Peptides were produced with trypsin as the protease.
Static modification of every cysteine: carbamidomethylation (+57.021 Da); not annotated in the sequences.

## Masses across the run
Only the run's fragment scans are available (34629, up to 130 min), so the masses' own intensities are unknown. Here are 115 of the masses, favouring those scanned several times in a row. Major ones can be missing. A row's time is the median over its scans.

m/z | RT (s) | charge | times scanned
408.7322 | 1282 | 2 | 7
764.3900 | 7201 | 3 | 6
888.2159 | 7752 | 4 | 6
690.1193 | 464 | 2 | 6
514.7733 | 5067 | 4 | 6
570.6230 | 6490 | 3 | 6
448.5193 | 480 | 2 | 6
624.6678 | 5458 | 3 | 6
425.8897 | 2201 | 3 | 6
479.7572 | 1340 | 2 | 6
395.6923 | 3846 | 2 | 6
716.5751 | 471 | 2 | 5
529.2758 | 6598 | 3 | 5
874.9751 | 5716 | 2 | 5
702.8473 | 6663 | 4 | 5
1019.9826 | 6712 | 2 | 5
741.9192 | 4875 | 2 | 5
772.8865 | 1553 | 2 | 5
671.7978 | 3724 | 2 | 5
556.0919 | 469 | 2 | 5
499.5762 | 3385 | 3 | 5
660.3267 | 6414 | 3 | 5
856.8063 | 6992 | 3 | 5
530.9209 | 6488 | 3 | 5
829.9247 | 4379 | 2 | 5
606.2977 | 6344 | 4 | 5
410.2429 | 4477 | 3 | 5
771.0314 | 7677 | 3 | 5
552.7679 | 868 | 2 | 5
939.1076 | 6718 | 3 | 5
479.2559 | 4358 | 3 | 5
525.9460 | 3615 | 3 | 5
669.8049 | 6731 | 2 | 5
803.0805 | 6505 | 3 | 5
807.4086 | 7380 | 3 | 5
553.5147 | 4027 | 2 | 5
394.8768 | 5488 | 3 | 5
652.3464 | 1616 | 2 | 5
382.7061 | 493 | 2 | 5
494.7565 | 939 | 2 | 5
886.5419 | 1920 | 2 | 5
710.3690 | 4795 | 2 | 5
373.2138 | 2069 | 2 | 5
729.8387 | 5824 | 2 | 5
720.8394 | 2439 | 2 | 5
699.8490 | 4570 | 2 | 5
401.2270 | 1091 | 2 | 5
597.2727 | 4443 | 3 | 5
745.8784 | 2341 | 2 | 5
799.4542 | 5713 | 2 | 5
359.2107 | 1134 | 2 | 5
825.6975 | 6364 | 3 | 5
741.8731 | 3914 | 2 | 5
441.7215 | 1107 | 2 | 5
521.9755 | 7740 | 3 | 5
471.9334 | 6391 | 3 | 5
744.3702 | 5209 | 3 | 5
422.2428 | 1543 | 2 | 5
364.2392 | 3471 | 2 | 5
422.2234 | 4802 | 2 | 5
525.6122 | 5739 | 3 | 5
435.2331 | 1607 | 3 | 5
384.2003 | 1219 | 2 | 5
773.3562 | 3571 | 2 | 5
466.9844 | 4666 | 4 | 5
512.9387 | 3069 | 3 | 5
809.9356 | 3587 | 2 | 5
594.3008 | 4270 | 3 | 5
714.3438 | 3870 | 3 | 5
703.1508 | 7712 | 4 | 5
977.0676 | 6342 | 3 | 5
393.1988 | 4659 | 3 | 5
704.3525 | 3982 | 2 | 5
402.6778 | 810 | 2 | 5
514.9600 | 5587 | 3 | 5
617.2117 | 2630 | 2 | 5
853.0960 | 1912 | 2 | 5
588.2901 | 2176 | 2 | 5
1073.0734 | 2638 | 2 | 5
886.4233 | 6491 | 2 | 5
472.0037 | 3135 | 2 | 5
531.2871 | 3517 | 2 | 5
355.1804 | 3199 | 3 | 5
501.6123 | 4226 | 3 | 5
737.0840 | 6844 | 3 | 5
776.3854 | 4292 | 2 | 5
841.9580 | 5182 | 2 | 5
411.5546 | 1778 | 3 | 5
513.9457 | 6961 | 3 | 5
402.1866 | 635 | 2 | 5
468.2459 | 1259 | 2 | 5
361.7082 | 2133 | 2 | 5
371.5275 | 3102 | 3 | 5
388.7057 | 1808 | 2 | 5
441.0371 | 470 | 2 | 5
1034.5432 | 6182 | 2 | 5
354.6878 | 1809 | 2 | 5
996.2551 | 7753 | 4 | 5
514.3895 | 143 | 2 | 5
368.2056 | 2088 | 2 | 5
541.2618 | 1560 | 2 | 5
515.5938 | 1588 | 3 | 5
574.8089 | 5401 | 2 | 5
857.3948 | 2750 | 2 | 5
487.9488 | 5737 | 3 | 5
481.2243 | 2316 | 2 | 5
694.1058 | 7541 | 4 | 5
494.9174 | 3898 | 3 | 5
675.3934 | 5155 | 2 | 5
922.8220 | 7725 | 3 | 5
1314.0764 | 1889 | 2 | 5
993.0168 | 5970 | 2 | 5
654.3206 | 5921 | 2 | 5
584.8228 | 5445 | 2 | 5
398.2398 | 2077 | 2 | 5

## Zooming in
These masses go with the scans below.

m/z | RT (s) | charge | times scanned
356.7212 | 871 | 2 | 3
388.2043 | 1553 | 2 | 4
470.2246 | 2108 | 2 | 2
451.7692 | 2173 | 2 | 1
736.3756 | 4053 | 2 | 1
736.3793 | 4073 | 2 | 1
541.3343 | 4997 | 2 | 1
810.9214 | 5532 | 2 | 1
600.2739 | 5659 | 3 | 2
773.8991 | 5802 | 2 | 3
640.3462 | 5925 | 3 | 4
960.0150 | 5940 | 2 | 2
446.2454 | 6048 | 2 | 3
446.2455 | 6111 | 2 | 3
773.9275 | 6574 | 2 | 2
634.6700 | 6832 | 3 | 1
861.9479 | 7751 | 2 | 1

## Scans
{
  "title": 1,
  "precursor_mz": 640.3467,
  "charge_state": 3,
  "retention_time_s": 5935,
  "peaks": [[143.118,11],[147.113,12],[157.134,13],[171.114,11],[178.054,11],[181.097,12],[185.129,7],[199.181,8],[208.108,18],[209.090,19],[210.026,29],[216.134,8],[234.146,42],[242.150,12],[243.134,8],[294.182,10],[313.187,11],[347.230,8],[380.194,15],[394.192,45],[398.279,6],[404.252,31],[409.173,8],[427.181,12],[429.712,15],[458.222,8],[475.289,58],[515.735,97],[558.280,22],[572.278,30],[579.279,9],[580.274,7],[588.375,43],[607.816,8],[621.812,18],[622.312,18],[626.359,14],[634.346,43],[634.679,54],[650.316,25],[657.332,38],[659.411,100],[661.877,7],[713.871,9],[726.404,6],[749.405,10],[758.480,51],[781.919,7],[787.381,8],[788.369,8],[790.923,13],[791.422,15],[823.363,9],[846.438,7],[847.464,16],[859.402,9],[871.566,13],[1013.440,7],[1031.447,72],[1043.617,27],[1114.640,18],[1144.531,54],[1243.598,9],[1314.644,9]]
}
Ion assignments:
  659.41 y7
  515.74 b10-H2O++
  1031.45 b10-NH3
  475.29 y5
  634.68 parent-NH3+++
  1144.53 b11-NH3
  758.48 y8
  394.19 b7-H2O++
  588.38 y6
  634.35 parent-H2O+++
  234.15 y2
  657.33 b13-H2O++
  404.25 y4
  572.28 b11-H2O++
  1043.62 y11
  650.32 b6-H2O
  209.09 b2-NH3
  208.11 b2-H2O
  621.81 b12-H2O++
  622.31 b12-H2O++ isotope
  847.46 y17++
  791.42 y16++ isotope
  429.71 b8-H2O++
  626.36 y13++
  157.13 internal-AI-CO
  871.57 y9
  790.92 y16++
  147.11 y1
  242.15 internal-IAG
  171.11 internal-VA
  143.12 internal-VA-CO
  313.19 internal-AIAG
  713.87 b14-H2O++
  859.40 b8-NH3
  579.28 b5-H2O
  1314.64 b13-NH3
  1243.60 b12-NH3
  347.23 y3
  243.13 internal-IE
  458.22 b9-H2O++
  787.38 b7-H2O
  216.13 y2-H2O
  781.92 y16-H2O++
  661.88 y14++
  185.13 internal-AI
  726.40 y15++
Possible sequences:
* QPIEEAHAGDIVAIAGLSK (confident, 99%)

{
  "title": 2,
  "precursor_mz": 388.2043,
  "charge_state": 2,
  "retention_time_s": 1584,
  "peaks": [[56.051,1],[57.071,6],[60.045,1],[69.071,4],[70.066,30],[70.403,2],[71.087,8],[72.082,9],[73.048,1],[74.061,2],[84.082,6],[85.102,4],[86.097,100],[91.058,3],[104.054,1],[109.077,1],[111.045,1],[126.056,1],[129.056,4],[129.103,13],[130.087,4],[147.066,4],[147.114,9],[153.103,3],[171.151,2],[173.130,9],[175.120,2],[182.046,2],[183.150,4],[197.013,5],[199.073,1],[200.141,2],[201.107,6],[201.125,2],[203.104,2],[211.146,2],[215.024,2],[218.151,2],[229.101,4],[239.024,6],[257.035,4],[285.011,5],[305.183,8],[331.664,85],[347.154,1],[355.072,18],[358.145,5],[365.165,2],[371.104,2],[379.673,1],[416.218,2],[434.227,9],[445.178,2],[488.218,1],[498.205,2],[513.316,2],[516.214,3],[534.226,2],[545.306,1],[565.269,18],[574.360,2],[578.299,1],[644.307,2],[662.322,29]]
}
Ion assignments:
  86.10 imm(L/I)
  331.66 y6++
  70.07 imm(P)
  662.32 y6
  565.27 y5
  129.10 y1-H2O
  147.11 y1
  434.23 y4
  305.18 y3
  84.08 imm(K-NH3)
  201.11 internal-PM-CO
  358.15 internal-PME
  229.10 internal-PM
  130.09 y1-NH3
  183.15 a2
  516.21 internal-PMESA
  201.13 y2-NH3
  445.18 internal-PMES
  416.22 y4-H2O
  211.15 b2
  218.15 y2
  200.14 y2-H2O
  644.31 y6-H2O
  104.05 imm(M)
  60.05 imm(S)
Possible sequences:
* IPMESAK (possible, 50%)
* LPMESAK (possible, 50%)

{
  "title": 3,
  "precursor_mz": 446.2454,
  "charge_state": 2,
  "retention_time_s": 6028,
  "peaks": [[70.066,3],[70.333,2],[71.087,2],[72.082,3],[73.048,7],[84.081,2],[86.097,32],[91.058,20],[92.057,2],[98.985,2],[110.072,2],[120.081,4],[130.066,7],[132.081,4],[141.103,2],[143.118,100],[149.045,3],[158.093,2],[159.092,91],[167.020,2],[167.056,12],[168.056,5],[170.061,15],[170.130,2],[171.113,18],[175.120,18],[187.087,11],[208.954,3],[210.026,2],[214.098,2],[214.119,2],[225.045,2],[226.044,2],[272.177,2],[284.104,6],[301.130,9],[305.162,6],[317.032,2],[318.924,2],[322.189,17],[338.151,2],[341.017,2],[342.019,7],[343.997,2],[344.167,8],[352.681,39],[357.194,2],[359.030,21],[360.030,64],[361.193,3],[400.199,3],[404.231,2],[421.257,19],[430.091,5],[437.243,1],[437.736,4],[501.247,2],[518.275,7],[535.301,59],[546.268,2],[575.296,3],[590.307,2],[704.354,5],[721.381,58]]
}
Ion assignments:
  143.12 a2
  159.09 imm(W)
  535.30 y4
  721.38 y5
  352.68 y5-NH3++
  86.10 imm(L/I)
  421.26 y3
  175.12 y1
  171.11 b2
  322.19 y2
  301.13 internal-WN
  518.28 y4-NH3
  305.16 y2-NH3
  704.35 y5-NH3
  437.74 parent-NH3++
  120.08 imm(F)
  72.08 imm(V)
  361.19 y5++
  400.20 internal-WNV
  214.12 internal-NV
  158.09 y1-NH3
  404.23 y3-NH3
  357.19 b3
  437.24 parent-H2O++
Possible sequences:
* GLWNVFR (confident, 99%)

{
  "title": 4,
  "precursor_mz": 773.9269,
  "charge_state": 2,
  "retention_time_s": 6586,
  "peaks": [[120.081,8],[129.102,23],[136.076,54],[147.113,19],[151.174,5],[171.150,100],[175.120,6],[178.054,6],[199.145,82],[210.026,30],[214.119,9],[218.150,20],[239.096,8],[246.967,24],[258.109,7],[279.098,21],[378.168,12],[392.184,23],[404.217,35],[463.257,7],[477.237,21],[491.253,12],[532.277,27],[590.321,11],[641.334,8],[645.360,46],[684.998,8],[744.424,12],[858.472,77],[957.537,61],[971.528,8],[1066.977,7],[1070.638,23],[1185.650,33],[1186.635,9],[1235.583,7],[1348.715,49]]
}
Ion assignments:
  171.15 a2
  199.15 b2
  858.47 y8
  957.54 y9
  136.08 imm(Y)
  1348.72 y12
  645.36 y6
  404.22 y4
  1185.65 y11
  532.28 y5
  392.18 internal-YDL
  129.10 y1-H2O
  1070.64 y10
  477.24 b4
  279.10 internal-YD
  218.15 y2
  147.11 y1
  744.42 y7
  491.25 internal-VYDL
  378.17 internal-VYD
  590.32 b5
  214.12 internal-VN
  258.11 internal-GEA
Possible sequences:
* VVYDLVNVIQGEAK (confident, 99%)

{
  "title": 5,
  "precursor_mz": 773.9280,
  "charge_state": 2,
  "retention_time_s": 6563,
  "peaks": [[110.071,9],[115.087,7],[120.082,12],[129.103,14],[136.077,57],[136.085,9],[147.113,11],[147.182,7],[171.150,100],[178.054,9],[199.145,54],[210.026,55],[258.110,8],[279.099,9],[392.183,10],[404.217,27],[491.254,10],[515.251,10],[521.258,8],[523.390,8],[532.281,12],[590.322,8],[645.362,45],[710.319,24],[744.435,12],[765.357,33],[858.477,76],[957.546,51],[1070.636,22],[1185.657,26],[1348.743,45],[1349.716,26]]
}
Same precursor as scan 4 and at about the same time. The peaks in common include scan 4's y5, y6, y7, y8, y9, y10, y11 and y12.
Ion assignments:
  171.15 a2
  858.48 y8
  136.08 imm(Y)
  199.15 b2
  957.55 y9
  1348.74 y12
  645.36 y6
  404.22 y4
  1185.66 y11
  1070.64 y10
  129.10 y1-H2O
  532.28 y5
  744.44 y7
  147.11 y1
  491.25 internal-VYDL
  392.18 internal-YDL
  515.25 y5-NH3
  279.10 internal-YD
  590.32 b5
  258.11 internal-GEA
Possible sequences:
* VVYDLVNVIQGEAK (confident, 99%)

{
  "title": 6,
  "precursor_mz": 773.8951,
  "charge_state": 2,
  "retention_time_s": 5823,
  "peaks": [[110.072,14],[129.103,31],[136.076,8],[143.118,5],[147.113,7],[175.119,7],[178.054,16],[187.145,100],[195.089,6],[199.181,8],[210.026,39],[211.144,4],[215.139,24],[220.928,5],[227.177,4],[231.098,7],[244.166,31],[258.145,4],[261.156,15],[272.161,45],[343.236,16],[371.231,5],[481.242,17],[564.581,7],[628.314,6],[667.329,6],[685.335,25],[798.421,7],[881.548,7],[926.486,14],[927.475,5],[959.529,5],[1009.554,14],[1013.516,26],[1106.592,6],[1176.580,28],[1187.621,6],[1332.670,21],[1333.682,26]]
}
Ion assignments:
  187.15 a2
  272.16 b3
  244.17 a3
  129.10 y1-H2O
  1176.58 y11
  1013.52 y10
  1333.68 y13 isotope
  685.34 y6
  215.14 b2
  1332.67 y13
  481.24 y4
  343.24 a4
  261.16 y2
  926.49 y9
  136.08 imm(Y)
  147.11 y1
  798.42 y7
  628.31 y5
  371.23 b4
Possible sequences:
* TIGVYSGALGFGYNK (confident, 99%)

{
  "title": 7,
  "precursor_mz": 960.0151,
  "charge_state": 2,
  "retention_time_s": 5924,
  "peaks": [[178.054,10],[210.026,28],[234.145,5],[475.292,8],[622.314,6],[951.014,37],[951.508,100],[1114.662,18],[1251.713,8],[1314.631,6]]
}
Ion assignments:
  951.51 parent-NH3++
  951.01 parent-H2O++
  1114.66 y12
  1251.71 y13
  475.29 y5
  1314.63 b13-NH3
  234.15 y2
Possible sequences:
* QPIEEAHAGDIVAIAGLSK (possible, 60%)

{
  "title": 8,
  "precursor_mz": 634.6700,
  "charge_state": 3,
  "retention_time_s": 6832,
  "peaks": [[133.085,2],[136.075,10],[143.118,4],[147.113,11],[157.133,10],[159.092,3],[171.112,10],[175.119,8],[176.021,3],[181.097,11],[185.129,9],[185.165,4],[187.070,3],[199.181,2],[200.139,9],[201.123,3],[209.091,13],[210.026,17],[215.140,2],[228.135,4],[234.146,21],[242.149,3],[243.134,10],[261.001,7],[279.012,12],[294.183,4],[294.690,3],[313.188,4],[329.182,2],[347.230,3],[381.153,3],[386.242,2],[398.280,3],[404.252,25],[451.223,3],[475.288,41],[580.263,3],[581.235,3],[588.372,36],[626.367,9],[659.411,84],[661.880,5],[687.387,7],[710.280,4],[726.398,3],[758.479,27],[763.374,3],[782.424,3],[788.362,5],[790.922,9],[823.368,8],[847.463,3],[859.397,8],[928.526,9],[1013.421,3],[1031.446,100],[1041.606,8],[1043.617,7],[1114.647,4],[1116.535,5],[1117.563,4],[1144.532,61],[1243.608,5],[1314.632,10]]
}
Against scan 1, this peptide measures about 17.03 Da lighter. Recurring here: scan 1's y7, y8, y11, y13++, y14++, y15++, y16++ and y17++.
Ion assignments:
  1031.45 b10
  659.41 y7
  1144.53 b11
  475.29 y5
  588.37 y6
  758.48 y8
  404.25 y4
  234.15 y2
  209.09 b2
  147.11 y1
  181.10 a2
  157.13 internal-AI-CO
  243.13 internal-IE
  171.11 internal-VA
  1314.63 b13
  790.92 y16++
  185.13 internal-AI
  626.37 y13++
  859.40 b8
  1043.62 y11
  1243.61 b12
  788.36 b7
  1116.54 a11
  661.88 y14++
  294.18 a3
  1114.65 y12
  313.19 internal-AIAG
  143.12 internal-VA-CO
  580.26 b5
  847.46 y17++
  451.22 b4
  201.12 internal-LS
  726.40 y15++
  347.23 y3
  1013.42 b10-H2O
  242.15 internal-IAG
  294.69 y6++
  381.15 internal-HAGD
  215.14 internal-IE-CO
  329.18 internal-AGLS
  386.24 y4-H2O
Possible sequences:
* (-17.03)-QPIEEAHAGDIVAIAGLSK (confident, 99%)

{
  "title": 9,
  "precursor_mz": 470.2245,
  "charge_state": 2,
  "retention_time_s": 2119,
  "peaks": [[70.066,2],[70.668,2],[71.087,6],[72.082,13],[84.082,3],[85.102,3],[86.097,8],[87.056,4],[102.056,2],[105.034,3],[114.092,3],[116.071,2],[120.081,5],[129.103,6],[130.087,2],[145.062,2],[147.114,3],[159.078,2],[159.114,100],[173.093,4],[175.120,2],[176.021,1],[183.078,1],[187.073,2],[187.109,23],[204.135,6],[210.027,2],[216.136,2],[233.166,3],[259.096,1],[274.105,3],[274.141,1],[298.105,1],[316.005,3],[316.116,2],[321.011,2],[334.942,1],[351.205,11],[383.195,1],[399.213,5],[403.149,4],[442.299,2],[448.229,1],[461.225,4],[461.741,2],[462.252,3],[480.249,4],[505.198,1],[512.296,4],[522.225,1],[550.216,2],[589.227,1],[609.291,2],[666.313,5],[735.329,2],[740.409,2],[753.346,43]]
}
Ion assignments:
  159.11 a2
  753.35 y7
  187.11 b2
  72.08 imm(V)
  351.21 y3
  204.14 y2
  129.10 y1-H2O
  120.08 imm(F)
  666.31 y6
  403.15 internal-SGEE
  461.23 parent-H2O++
  480.25 y4
  147.11 y1
  274.11 internal-SGE
  84.08 imm(K-NH3)
  130.09 y1-NH3
  102.06 imm(E)
  159.08 internal-GE-CO
  187.07 internal-GE
  316.12 internal-GEE
  735.33 y7-H2O
  145.06 internal-SG
  609.29 y5
  274.14 b3
  259.10 internal-EE
  298.11 internal-GEE-H2O
Possible sequences:
* SVSGEEFGK (confident, 99%)

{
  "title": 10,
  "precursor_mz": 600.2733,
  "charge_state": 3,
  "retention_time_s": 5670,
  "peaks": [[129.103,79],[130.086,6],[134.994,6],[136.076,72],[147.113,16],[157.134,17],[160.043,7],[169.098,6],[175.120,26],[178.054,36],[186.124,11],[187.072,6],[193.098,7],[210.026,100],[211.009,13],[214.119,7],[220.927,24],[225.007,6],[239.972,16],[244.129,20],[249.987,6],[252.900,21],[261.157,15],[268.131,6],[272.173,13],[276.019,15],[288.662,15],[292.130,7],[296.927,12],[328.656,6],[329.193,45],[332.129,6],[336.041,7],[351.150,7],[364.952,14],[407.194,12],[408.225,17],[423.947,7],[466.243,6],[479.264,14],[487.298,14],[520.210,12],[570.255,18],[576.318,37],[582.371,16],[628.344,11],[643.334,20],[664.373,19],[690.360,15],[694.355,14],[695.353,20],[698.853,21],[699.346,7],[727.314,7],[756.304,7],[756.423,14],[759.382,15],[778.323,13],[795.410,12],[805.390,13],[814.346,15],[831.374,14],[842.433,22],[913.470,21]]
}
Ion assignments:
  129.10 y1-H2O
  136.08 imm(Y)
  576.32 y5
  244.13 b2
  570.26 b4
  408.23 y3
  147.11 y1
  261.16 y2
  690.36 y6
  288.66 y5++
  814.35 b6-NH3
  479.26 y4
  831.37 b6
  805.39 y7
  407.19 b3
  130.09 y1-NH3
Possible sequences:
* KDYYFNYDNPAFNK (confident, 99%)

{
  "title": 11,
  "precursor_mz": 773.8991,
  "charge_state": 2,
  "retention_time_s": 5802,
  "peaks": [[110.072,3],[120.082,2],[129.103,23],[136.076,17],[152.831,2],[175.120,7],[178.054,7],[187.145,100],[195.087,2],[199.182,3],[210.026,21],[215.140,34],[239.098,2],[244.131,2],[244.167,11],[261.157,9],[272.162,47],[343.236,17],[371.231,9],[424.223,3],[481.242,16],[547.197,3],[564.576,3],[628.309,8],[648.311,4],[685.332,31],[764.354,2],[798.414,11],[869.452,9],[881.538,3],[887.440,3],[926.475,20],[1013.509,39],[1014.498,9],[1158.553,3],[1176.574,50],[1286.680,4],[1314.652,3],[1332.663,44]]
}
The same precursor as scan 6 and at about the same time. Recurring here: scan 6's y4, y5, y6, y7, y9, y10, y11 and y13.
Ion assignments:
  187.15 a2
  1176.57 y11
  272.16 b3
  1332.66 y13
  1013.51 y10
  215.14 b2
  685.33 y6
  129.10 y1-H2O
  926.48 y9
  136.08 imm(Y)
  343.24 a4
  481.24 y4
  798.41 y7
  244.17 a3
  869.45 y8
  261.16 y2
  371.23 b4
  628.31 y5
  1158.55 y11-H2O
  424.22 y3
  1314.65 y13-H2O
  244.13 y2-NH3
  120.08 imm(F)
Possible sequences:
* TIGVYSGALGFGYNK (confident, 99%)

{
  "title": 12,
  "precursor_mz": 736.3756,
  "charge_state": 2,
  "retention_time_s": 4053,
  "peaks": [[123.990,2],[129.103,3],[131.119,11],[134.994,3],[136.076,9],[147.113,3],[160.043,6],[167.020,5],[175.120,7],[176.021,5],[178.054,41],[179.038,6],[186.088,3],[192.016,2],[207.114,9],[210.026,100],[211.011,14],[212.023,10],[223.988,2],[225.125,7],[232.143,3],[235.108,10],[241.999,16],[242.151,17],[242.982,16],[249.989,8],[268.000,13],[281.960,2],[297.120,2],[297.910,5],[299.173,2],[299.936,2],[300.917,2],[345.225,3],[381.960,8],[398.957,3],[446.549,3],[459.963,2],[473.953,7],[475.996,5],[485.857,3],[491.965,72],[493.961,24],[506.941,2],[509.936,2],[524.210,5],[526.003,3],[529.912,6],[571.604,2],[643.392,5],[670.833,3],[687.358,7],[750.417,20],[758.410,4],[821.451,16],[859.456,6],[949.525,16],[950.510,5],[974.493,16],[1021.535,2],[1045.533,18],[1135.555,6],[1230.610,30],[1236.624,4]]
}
Ion assignments:
  1230.61 y12
  1045.53 y10
  242.15 b2
  974.49 y9
  225.13 b2-NH3
  175.12 y1
  859.46 y8
  643.39 y6
  758.41 y7
  670.83 y13-H2O++
  345.23 y3
  232.14 y2
  299.17 b3
Possible sequences:
* LQGQADTDLNALGR (possible, 50%)
* LQGQADTDINALGR (possible, 50%)

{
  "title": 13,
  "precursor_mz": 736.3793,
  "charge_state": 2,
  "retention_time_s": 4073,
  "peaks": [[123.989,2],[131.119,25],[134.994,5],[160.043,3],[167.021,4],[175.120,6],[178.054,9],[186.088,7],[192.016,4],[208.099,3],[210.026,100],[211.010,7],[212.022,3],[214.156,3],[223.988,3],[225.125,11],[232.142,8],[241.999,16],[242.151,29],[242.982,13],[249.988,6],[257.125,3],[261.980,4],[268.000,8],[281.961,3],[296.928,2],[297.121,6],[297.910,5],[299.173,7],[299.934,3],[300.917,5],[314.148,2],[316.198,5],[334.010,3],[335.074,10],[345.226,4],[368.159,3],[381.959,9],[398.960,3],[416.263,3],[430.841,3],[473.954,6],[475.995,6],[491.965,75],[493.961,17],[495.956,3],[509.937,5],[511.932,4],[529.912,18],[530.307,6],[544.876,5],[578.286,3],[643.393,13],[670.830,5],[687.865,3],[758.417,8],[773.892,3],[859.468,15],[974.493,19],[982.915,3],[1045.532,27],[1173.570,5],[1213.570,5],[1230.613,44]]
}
Ion assignments:
  1230.61 y12
  242.15 b2
  1045.53 y10
  974.49 y9
  859.47 y8
  643.39 y6
  225.13 b2-NH3
  232.14 y2
  758.42 y7
  299.17 b3
  175.12 y1
  530.31 y5
  670.83 y13-H2O++
  345.23 y3
  416.26 y4
  214.16 a2
  257.13 internal-GQA
  314.15 internal-QGQ
Possible sequences:
* LQGQADTDLNALGR (possible, 50%)
* LQGQADTDINALGR (possible, 50%)

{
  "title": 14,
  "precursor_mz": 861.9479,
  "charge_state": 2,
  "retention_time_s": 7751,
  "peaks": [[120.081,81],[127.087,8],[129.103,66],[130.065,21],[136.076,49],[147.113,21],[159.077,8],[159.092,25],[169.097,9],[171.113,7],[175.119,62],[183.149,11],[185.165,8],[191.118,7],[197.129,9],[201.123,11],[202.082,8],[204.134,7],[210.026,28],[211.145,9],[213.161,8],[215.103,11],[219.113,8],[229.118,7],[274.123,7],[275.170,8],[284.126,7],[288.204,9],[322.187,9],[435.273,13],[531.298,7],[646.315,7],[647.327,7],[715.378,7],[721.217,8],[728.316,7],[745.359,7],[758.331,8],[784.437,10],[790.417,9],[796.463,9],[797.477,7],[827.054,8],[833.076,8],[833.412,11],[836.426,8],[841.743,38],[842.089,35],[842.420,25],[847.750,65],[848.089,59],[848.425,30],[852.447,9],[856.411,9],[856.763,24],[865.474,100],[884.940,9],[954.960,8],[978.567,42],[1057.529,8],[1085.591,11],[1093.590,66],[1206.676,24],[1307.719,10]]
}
Ion assignments:
  865.47 y6
  120.08 imm(F)
  1093.59 y8
  175.12 y1
  978.57 y7
  159.09 imm(W)
  1206.68 y9
  435.27 y3
  215.10 b2
  1307.72 y10
  322.19 y2
  284.13 b3-H2O
  728.32 b7-NH3
Possible sequences:
* VDSNTLDLPFWLFR (confident, 98%)

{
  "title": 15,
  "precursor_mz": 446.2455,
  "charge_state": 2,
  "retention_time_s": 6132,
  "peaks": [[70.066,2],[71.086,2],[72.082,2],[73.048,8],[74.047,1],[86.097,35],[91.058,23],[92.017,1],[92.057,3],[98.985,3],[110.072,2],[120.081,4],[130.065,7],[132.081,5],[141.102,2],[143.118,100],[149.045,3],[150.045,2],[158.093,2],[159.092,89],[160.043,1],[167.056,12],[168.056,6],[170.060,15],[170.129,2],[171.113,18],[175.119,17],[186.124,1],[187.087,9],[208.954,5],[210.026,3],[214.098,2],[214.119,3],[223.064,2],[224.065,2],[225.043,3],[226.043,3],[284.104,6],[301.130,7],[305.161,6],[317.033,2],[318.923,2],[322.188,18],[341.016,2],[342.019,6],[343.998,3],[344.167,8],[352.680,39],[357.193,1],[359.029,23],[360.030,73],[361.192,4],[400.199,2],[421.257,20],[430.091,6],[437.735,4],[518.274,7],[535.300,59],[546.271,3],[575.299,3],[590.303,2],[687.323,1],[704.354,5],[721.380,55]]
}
Same precursor as scan 3, but 2 min later. The peaks in common include scan 3's b2, b3, y1, y2, y3, y4, y5 and y5++.
Ion assignments:
  143.12 a2
  159.09 imm(W)
  535.30 y4
  721.38 y5
  352.68 y5-NH3++
  86.10 imm(L/I)
  421.26 y3
  171.11 b2
  322.19 y2
  175.12 y1
  301.13 internal-WN
  518.27 y4-NH3
  305.16 y2-NH3
  704.35 y5-NH3
  361.19 y5++
  120.08 imm(F)
  437.74 parent-NH3++
  214.12 internal-NV
  400.20 internal-WNV
  158.09 y1-NH3
  72.08 imm(V)
  186.12 internal-NV-CO
  357.19 b3
Possible sequences:
* GLWNVFR (confident, 99%)

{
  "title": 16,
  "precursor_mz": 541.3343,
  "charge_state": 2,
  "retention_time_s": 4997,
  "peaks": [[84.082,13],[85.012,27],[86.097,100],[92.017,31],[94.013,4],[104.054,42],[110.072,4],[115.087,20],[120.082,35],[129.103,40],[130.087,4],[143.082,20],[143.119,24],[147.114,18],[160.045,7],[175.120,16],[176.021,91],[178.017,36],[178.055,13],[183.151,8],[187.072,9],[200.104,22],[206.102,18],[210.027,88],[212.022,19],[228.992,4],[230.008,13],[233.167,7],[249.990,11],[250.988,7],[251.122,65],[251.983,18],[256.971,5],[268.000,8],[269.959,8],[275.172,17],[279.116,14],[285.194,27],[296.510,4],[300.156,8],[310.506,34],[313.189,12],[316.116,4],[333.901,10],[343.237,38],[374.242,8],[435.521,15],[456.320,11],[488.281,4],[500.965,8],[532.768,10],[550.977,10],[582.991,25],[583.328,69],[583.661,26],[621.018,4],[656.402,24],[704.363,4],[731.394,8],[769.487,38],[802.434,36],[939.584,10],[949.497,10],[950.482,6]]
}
Ion assignments:
  86.10 imm(L/I)
  129.10 y1-H2O
  769.49 y7
  343.24 y3
  285.19 a4
  656.40 y6
  200.10 b3
  115.09 a2
  143.08 b2
  147.11 y1
  84.08 imm(K-NH3)
  313.19 b4
  456.32 y4
  130.09 y1-NH3
Possible sequences:
* AAGIIAELPVK (confident, 99%)

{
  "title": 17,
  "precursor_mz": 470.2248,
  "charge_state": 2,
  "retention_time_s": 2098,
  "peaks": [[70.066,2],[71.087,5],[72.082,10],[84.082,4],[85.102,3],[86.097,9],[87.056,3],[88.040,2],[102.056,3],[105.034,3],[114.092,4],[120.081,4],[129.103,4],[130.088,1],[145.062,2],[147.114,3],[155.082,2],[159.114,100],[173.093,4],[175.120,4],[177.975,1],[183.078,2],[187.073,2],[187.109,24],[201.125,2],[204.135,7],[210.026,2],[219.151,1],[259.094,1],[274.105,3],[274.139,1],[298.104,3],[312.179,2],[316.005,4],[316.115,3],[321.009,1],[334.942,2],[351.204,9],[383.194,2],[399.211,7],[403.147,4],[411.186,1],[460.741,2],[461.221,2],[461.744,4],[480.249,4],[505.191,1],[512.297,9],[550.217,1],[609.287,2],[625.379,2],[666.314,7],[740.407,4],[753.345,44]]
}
Same precursor as scan 9 and at about the same time. Recurring here: that scan's b3, y1, y2, y3, y4, y5, y6 and y7.
Ion assignments:
  159.11 a2
  753.35 y7
  187.11 b2
  72.08 imm(V)
  351.20 y3
  666.31 y6
  204.14 y2
  129.10 y1-H2O
  84.08 imm(K-NH3)
  480.25 y4
  403.15 internal-SGEE
  120.08 imm(F)
  274.11 internal-SGE
  147.11 y1
  102.06 imm(E)
  461.22 parent-H2O++
  145.06 internal-SG
  609.29 y5
  187.07 internal-GE
  259.09 internal-EE
  274.14 b3
  130.09 y1-NH3
Possible sequences:
* SVSGEEFGK (confident, 99%)
Probable second peptide in the scan: EADIISHR [z=2] - y1 175.12, y2 312.18, b3 316.12, y3 399.21, y4 512.30, y5 625.38, y6 740.41

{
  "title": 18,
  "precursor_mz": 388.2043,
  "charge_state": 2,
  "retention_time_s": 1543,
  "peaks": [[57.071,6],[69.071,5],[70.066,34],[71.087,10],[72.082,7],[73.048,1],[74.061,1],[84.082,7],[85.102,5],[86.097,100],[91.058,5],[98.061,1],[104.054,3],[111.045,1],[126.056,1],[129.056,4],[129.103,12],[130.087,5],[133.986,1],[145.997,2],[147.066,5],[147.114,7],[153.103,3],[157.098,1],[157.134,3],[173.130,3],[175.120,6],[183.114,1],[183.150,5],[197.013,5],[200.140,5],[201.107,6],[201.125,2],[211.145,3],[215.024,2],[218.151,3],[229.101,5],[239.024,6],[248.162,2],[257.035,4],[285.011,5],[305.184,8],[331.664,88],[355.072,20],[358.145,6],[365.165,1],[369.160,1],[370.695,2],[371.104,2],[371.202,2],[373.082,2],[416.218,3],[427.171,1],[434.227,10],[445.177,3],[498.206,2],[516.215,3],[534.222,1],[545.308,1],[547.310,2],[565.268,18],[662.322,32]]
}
Ion assignments:
  86.10 imm(L/I)
  331.66 y6++
  70.07 imm(P)
  662.32 y6
  565.27 y5
  129.10 y1-H2O
  434.23 y4
  305.18 y3
  147.11 y1
  84.08 imm(K-NH3)
  201.11 internal-PM-CO
  358.15 internal-PME
  200.14 y2-H2O
  229.10 internal-PM
  130.09 y1-NH3
  183.15 a2
  218.15 y2
  445.18 internal-PMES
  211.15 b2
  104.05 imm(M)
  416.22 y4-H2O
  516.22 internal-PMESA
  201.13 y2-NH3
Possible sequences:
* IPMESAK (possible, 50%)
* LPMESAK (possible, 50%)

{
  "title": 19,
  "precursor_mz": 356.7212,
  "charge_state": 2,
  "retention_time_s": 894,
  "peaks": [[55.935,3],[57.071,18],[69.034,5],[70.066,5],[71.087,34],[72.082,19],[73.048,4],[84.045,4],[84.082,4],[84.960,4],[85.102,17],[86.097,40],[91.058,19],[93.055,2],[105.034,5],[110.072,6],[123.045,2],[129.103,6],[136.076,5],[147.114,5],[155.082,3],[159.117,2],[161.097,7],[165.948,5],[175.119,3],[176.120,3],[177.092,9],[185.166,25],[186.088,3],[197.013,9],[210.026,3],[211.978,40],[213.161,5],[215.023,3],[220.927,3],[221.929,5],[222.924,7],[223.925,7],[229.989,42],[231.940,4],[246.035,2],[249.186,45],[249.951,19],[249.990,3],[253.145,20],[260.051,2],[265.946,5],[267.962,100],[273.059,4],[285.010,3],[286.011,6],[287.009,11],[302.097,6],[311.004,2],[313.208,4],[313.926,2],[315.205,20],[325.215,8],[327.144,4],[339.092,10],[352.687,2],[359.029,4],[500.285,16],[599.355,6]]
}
Ion assignments:
  86.10 imm(L/I)
  185.17 a2
  315.21 y3
  72.08 imm(V)
  500.29 y5
  599.36 y6
  129.10 y1-H2O
  213.16 b2
  147.11 y1
  70.07 imm(P)
  84.08 imm(K-NH3)
  84.05 imm(Q-NH3)
Possible sequences:
* LVGQPAK (probable, 90%)

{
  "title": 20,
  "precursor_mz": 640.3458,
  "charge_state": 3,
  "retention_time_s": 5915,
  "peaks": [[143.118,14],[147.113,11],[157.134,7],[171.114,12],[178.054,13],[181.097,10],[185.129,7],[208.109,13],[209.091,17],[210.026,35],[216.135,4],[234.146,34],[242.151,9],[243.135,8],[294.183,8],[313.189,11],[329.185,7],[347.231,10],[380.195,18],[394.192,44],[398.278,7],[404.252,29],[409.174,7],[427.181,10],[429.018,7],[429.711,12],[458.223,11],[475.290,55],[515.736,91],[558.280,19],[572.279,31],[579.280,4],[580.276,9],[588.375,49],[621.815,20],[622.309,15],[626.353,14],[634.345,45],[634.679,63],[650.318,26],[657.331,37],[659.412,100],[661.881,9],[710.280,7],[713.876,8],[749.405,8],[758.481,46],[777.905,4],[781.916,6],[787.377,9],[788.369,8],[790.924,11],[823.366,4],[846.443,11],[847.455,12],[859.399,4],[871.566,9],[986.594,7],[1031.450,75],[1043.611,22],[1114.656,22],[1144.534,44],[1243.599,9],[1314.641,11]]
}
Same precursor as scan 1 and at about the same time. Shared peaks include that scan's y5, y6, y7, y8, y9, y11, y14++ and y16++.
Ion assignments:
  659.41 y7
  515.74 b10-H2O++
  1031.45 b10-NH3
  634.68 parent-NH3+++
  475.29 y5
  588.38 y6
  758.48 y8
  634.35 parent-H2O+++
  1144.53 b11-NH3
  394.19 b7-H2O++
  657.33 b13-H2O++
  234.15 y2
  572.28 b11-H2O++
  404.25 y4
  650.32 b6-H2O
  1114.66 y12
  1043.61 y11
  621.82 b12-H2O++
  209.09 b2-NH3
  622.31 b12-NH3++
  143.12 internal-VA-CO
  208.11 b2-H2O
  171.11 internal-VA
  429.71 b8-H2O++
  1314.64 b13-NH3
  790.92 y16++
  458.22 b9-H2O++
  147.11 y1
  313.19 internal-AIAG
  347.23 y3
  661.88 y14++
  1243.60 b12-NH3
  787.38 b7-H2O
  242.15 internal-IAG
  871.57 y9
  788.37 b7-NH3
  243.14 internal-IE
  713.88 b14-H2O++
  185.13 internal-AI
  329.19 internal-AGLS
  157.13 internal-AI-CO
  986.59 y10
  781.92 y16-H2O++
  859.40 b8-NH3
  216.14 y2-H2O
  579.28 b5-H2O
  777.91 b16-H2O++
Possible sequences:
* QPIEEAHAGDIVAIAGLSK (confident, 99%)

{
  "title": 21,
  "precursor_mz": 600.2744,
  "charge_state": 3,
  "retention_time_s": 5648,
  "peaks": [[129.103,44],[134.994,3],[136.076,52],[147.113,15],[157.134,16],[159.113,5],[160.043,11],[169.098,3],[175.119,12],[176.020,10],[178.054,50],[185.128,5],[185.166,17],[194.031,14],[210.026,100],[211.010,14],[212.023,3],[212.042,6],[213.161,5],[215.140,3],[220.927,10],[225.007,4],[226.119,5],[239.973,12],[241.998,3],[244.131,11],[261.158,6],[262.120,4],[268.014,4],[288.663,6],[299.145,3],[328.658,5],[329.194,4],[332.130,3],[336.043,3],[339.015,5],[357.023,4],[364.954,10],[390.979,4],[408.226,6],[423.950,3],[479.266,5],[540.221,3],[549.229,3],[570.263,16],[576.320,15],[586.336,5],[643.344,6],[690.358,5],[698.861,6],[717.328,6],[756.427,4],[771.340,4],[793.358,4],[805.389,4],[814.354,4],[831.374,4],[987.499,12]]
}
Same precursor as scan 10 and at about the same time. The peaks in common include scan 10's y1, y2, y3, y4, y5, y5++, y6 and y7.
Ion assignments:
  136.08 imm(Y)
  129.10 y1-H2O
  570.26 b4
  576.32 y5
  147.11 y1
  244.13 b2
  288.66 y5++
  261.16 y2
  717.33 b5
  408.23 y3
  479.27 y4
  226.12 b2-H2O
  690.36 y6
  831.37 b6
  814.35 b6-NH3
  805.39 y7
Possible sequences:
* KDYYFNYDNPAFNK (confident, 99%)

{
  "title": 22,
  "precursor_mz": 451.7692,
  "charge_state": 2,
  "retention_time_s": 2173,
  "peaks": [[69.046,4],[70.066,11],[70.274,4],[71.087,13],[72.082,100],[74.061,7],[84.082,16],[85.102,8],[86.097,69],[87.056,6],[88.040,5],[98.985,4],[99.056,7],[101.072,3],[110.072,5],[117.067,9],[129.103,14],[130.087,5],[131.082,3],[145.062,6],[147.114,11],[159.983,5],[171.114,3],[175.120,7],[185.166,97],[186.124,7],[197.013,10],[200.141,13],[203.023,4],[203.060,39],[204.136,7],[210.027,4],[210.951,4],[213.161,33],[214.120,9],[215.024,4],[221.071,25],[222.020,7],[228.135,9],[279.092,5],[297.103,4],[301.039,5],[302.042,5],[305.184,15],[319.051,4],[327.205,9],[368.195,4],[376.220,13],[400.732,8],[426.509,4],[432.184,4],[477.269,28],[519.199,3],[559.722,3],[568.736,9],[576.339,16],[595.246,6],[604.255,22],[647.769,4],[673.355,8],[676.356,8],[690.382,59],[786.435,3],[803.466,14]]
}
Ion assignments:
  72.08 imm(V)
  185.17 a2
  86.10 imm(L/I)
  690.38 y7
  213.16 b2
  477.27 y5
  84.08 imm(K-NH3)
  576.34 y6
  305.18 y3
  803.47 y8
  129.10 y1-H2O
  200.14 internal-LN-CO
  376.22 y4
  147.11 y1
  214.12 internal-NV
  228.14 internal-LN
  327.21 b3
  673.36 y7-NH3
  186.12 y2-H2O
  74.06 imm(T)
  204.14 y2
  87.06 imm(N)
  130.09 y1-NH3
  786.44 y8-NH3
Possible sequences:
* VLNVTATGK (confident, 99%)

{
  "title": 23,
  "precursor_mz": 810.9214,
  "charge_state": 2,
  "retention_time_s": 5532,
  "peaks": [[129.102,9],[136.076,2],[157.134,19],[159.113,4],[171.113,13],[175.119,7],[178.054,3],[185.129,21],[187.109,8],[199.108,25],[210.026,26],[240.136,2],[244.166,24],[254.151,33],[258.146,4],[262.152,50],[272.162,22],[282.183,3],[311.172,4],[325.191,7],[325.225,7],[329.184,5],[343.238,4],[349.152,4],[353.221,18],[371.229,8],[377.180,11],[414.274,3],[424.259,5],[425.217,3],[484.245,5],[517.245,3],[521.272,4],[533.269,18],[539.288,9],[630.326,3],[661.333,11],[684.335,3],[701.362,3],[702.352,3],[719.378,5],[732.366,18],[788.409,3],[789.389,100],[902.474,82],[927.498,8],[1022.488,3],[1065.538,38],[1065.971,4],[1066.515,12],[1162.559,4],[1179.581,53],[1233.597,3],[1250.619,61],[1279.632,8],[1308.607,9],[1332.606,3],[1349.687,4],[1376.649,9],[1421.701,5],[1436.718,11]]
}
Ion assignments:
  789.39 y8
  902.47 y9
  1250.62 y12
  1179.58 y11
  262.15 y2
  1065.54 y10
  254.15 b3-H2O
  244.17 a3
  272.16 b3
  185.13 b2
  157.13 a2
  732.37 y7
  533.27 y5
  353.22 b4-H2O
  171.11 internal-VA
  1436.72 y14
  661.33 y6
  377.18 y3
  539.29 b6-NH3
  371.23 b4
  187.11 internal-SV
  175.12 y1
  424.26 b5-H2O
  719.38 b7
  159.11 internal-SV-CO
  258.15 internal-SVA
  1349.69 y13
  349.15 internal-ANY
  343.24 a4
  1162.56 y11-NH3
  1233.60 y12-NH3
  701.36 b7-H2O
  702.35 b7-NH3
  240.14 internal-SVA-H2O
  136.08 imm(Y)
Possible sequences:
* ALSVANYLGAQGVDSR (confident, 99%)

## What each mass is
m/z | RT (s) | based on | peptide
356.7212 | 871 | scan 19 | LVGQPAK
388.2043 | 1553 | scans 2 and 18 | IPMESAK (I or L uncertain)
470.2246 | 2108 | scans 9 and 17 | SVSGEEFGK
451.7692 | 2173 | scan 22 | VLNVTATGK
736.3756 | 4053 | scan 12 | LQGQADTDLNALGR (I or L uncertain)
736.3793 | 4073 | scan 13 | LQGQADTDLNALGR (I or L uncertain)
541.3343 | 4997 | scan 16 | AAGIIAELPVK
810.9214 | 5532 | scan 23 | ALSVANYLGAQGVDSR
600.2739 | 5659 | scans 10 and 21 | KDYYFNYDNPAFNK
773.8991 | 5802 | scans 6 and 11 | TIGVYSGALGFGYNK
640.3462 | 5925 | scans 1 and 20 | QPIEEAHAGDIVAIAGLSK
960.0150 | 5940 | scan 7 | QPIEEAHAGDIVAIAGLSK (uncertain)
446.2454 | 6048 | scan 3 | GLWNVFR
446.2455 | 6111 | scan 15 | GLWNVFR
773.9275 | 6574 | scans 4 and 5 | VVYDLVNVIQGEAK
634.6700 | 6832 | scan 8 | (-17.03)-QPIEEAHAGDIVAIAGLSK
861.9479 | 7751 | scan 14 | VDSNTLDLPFWLFR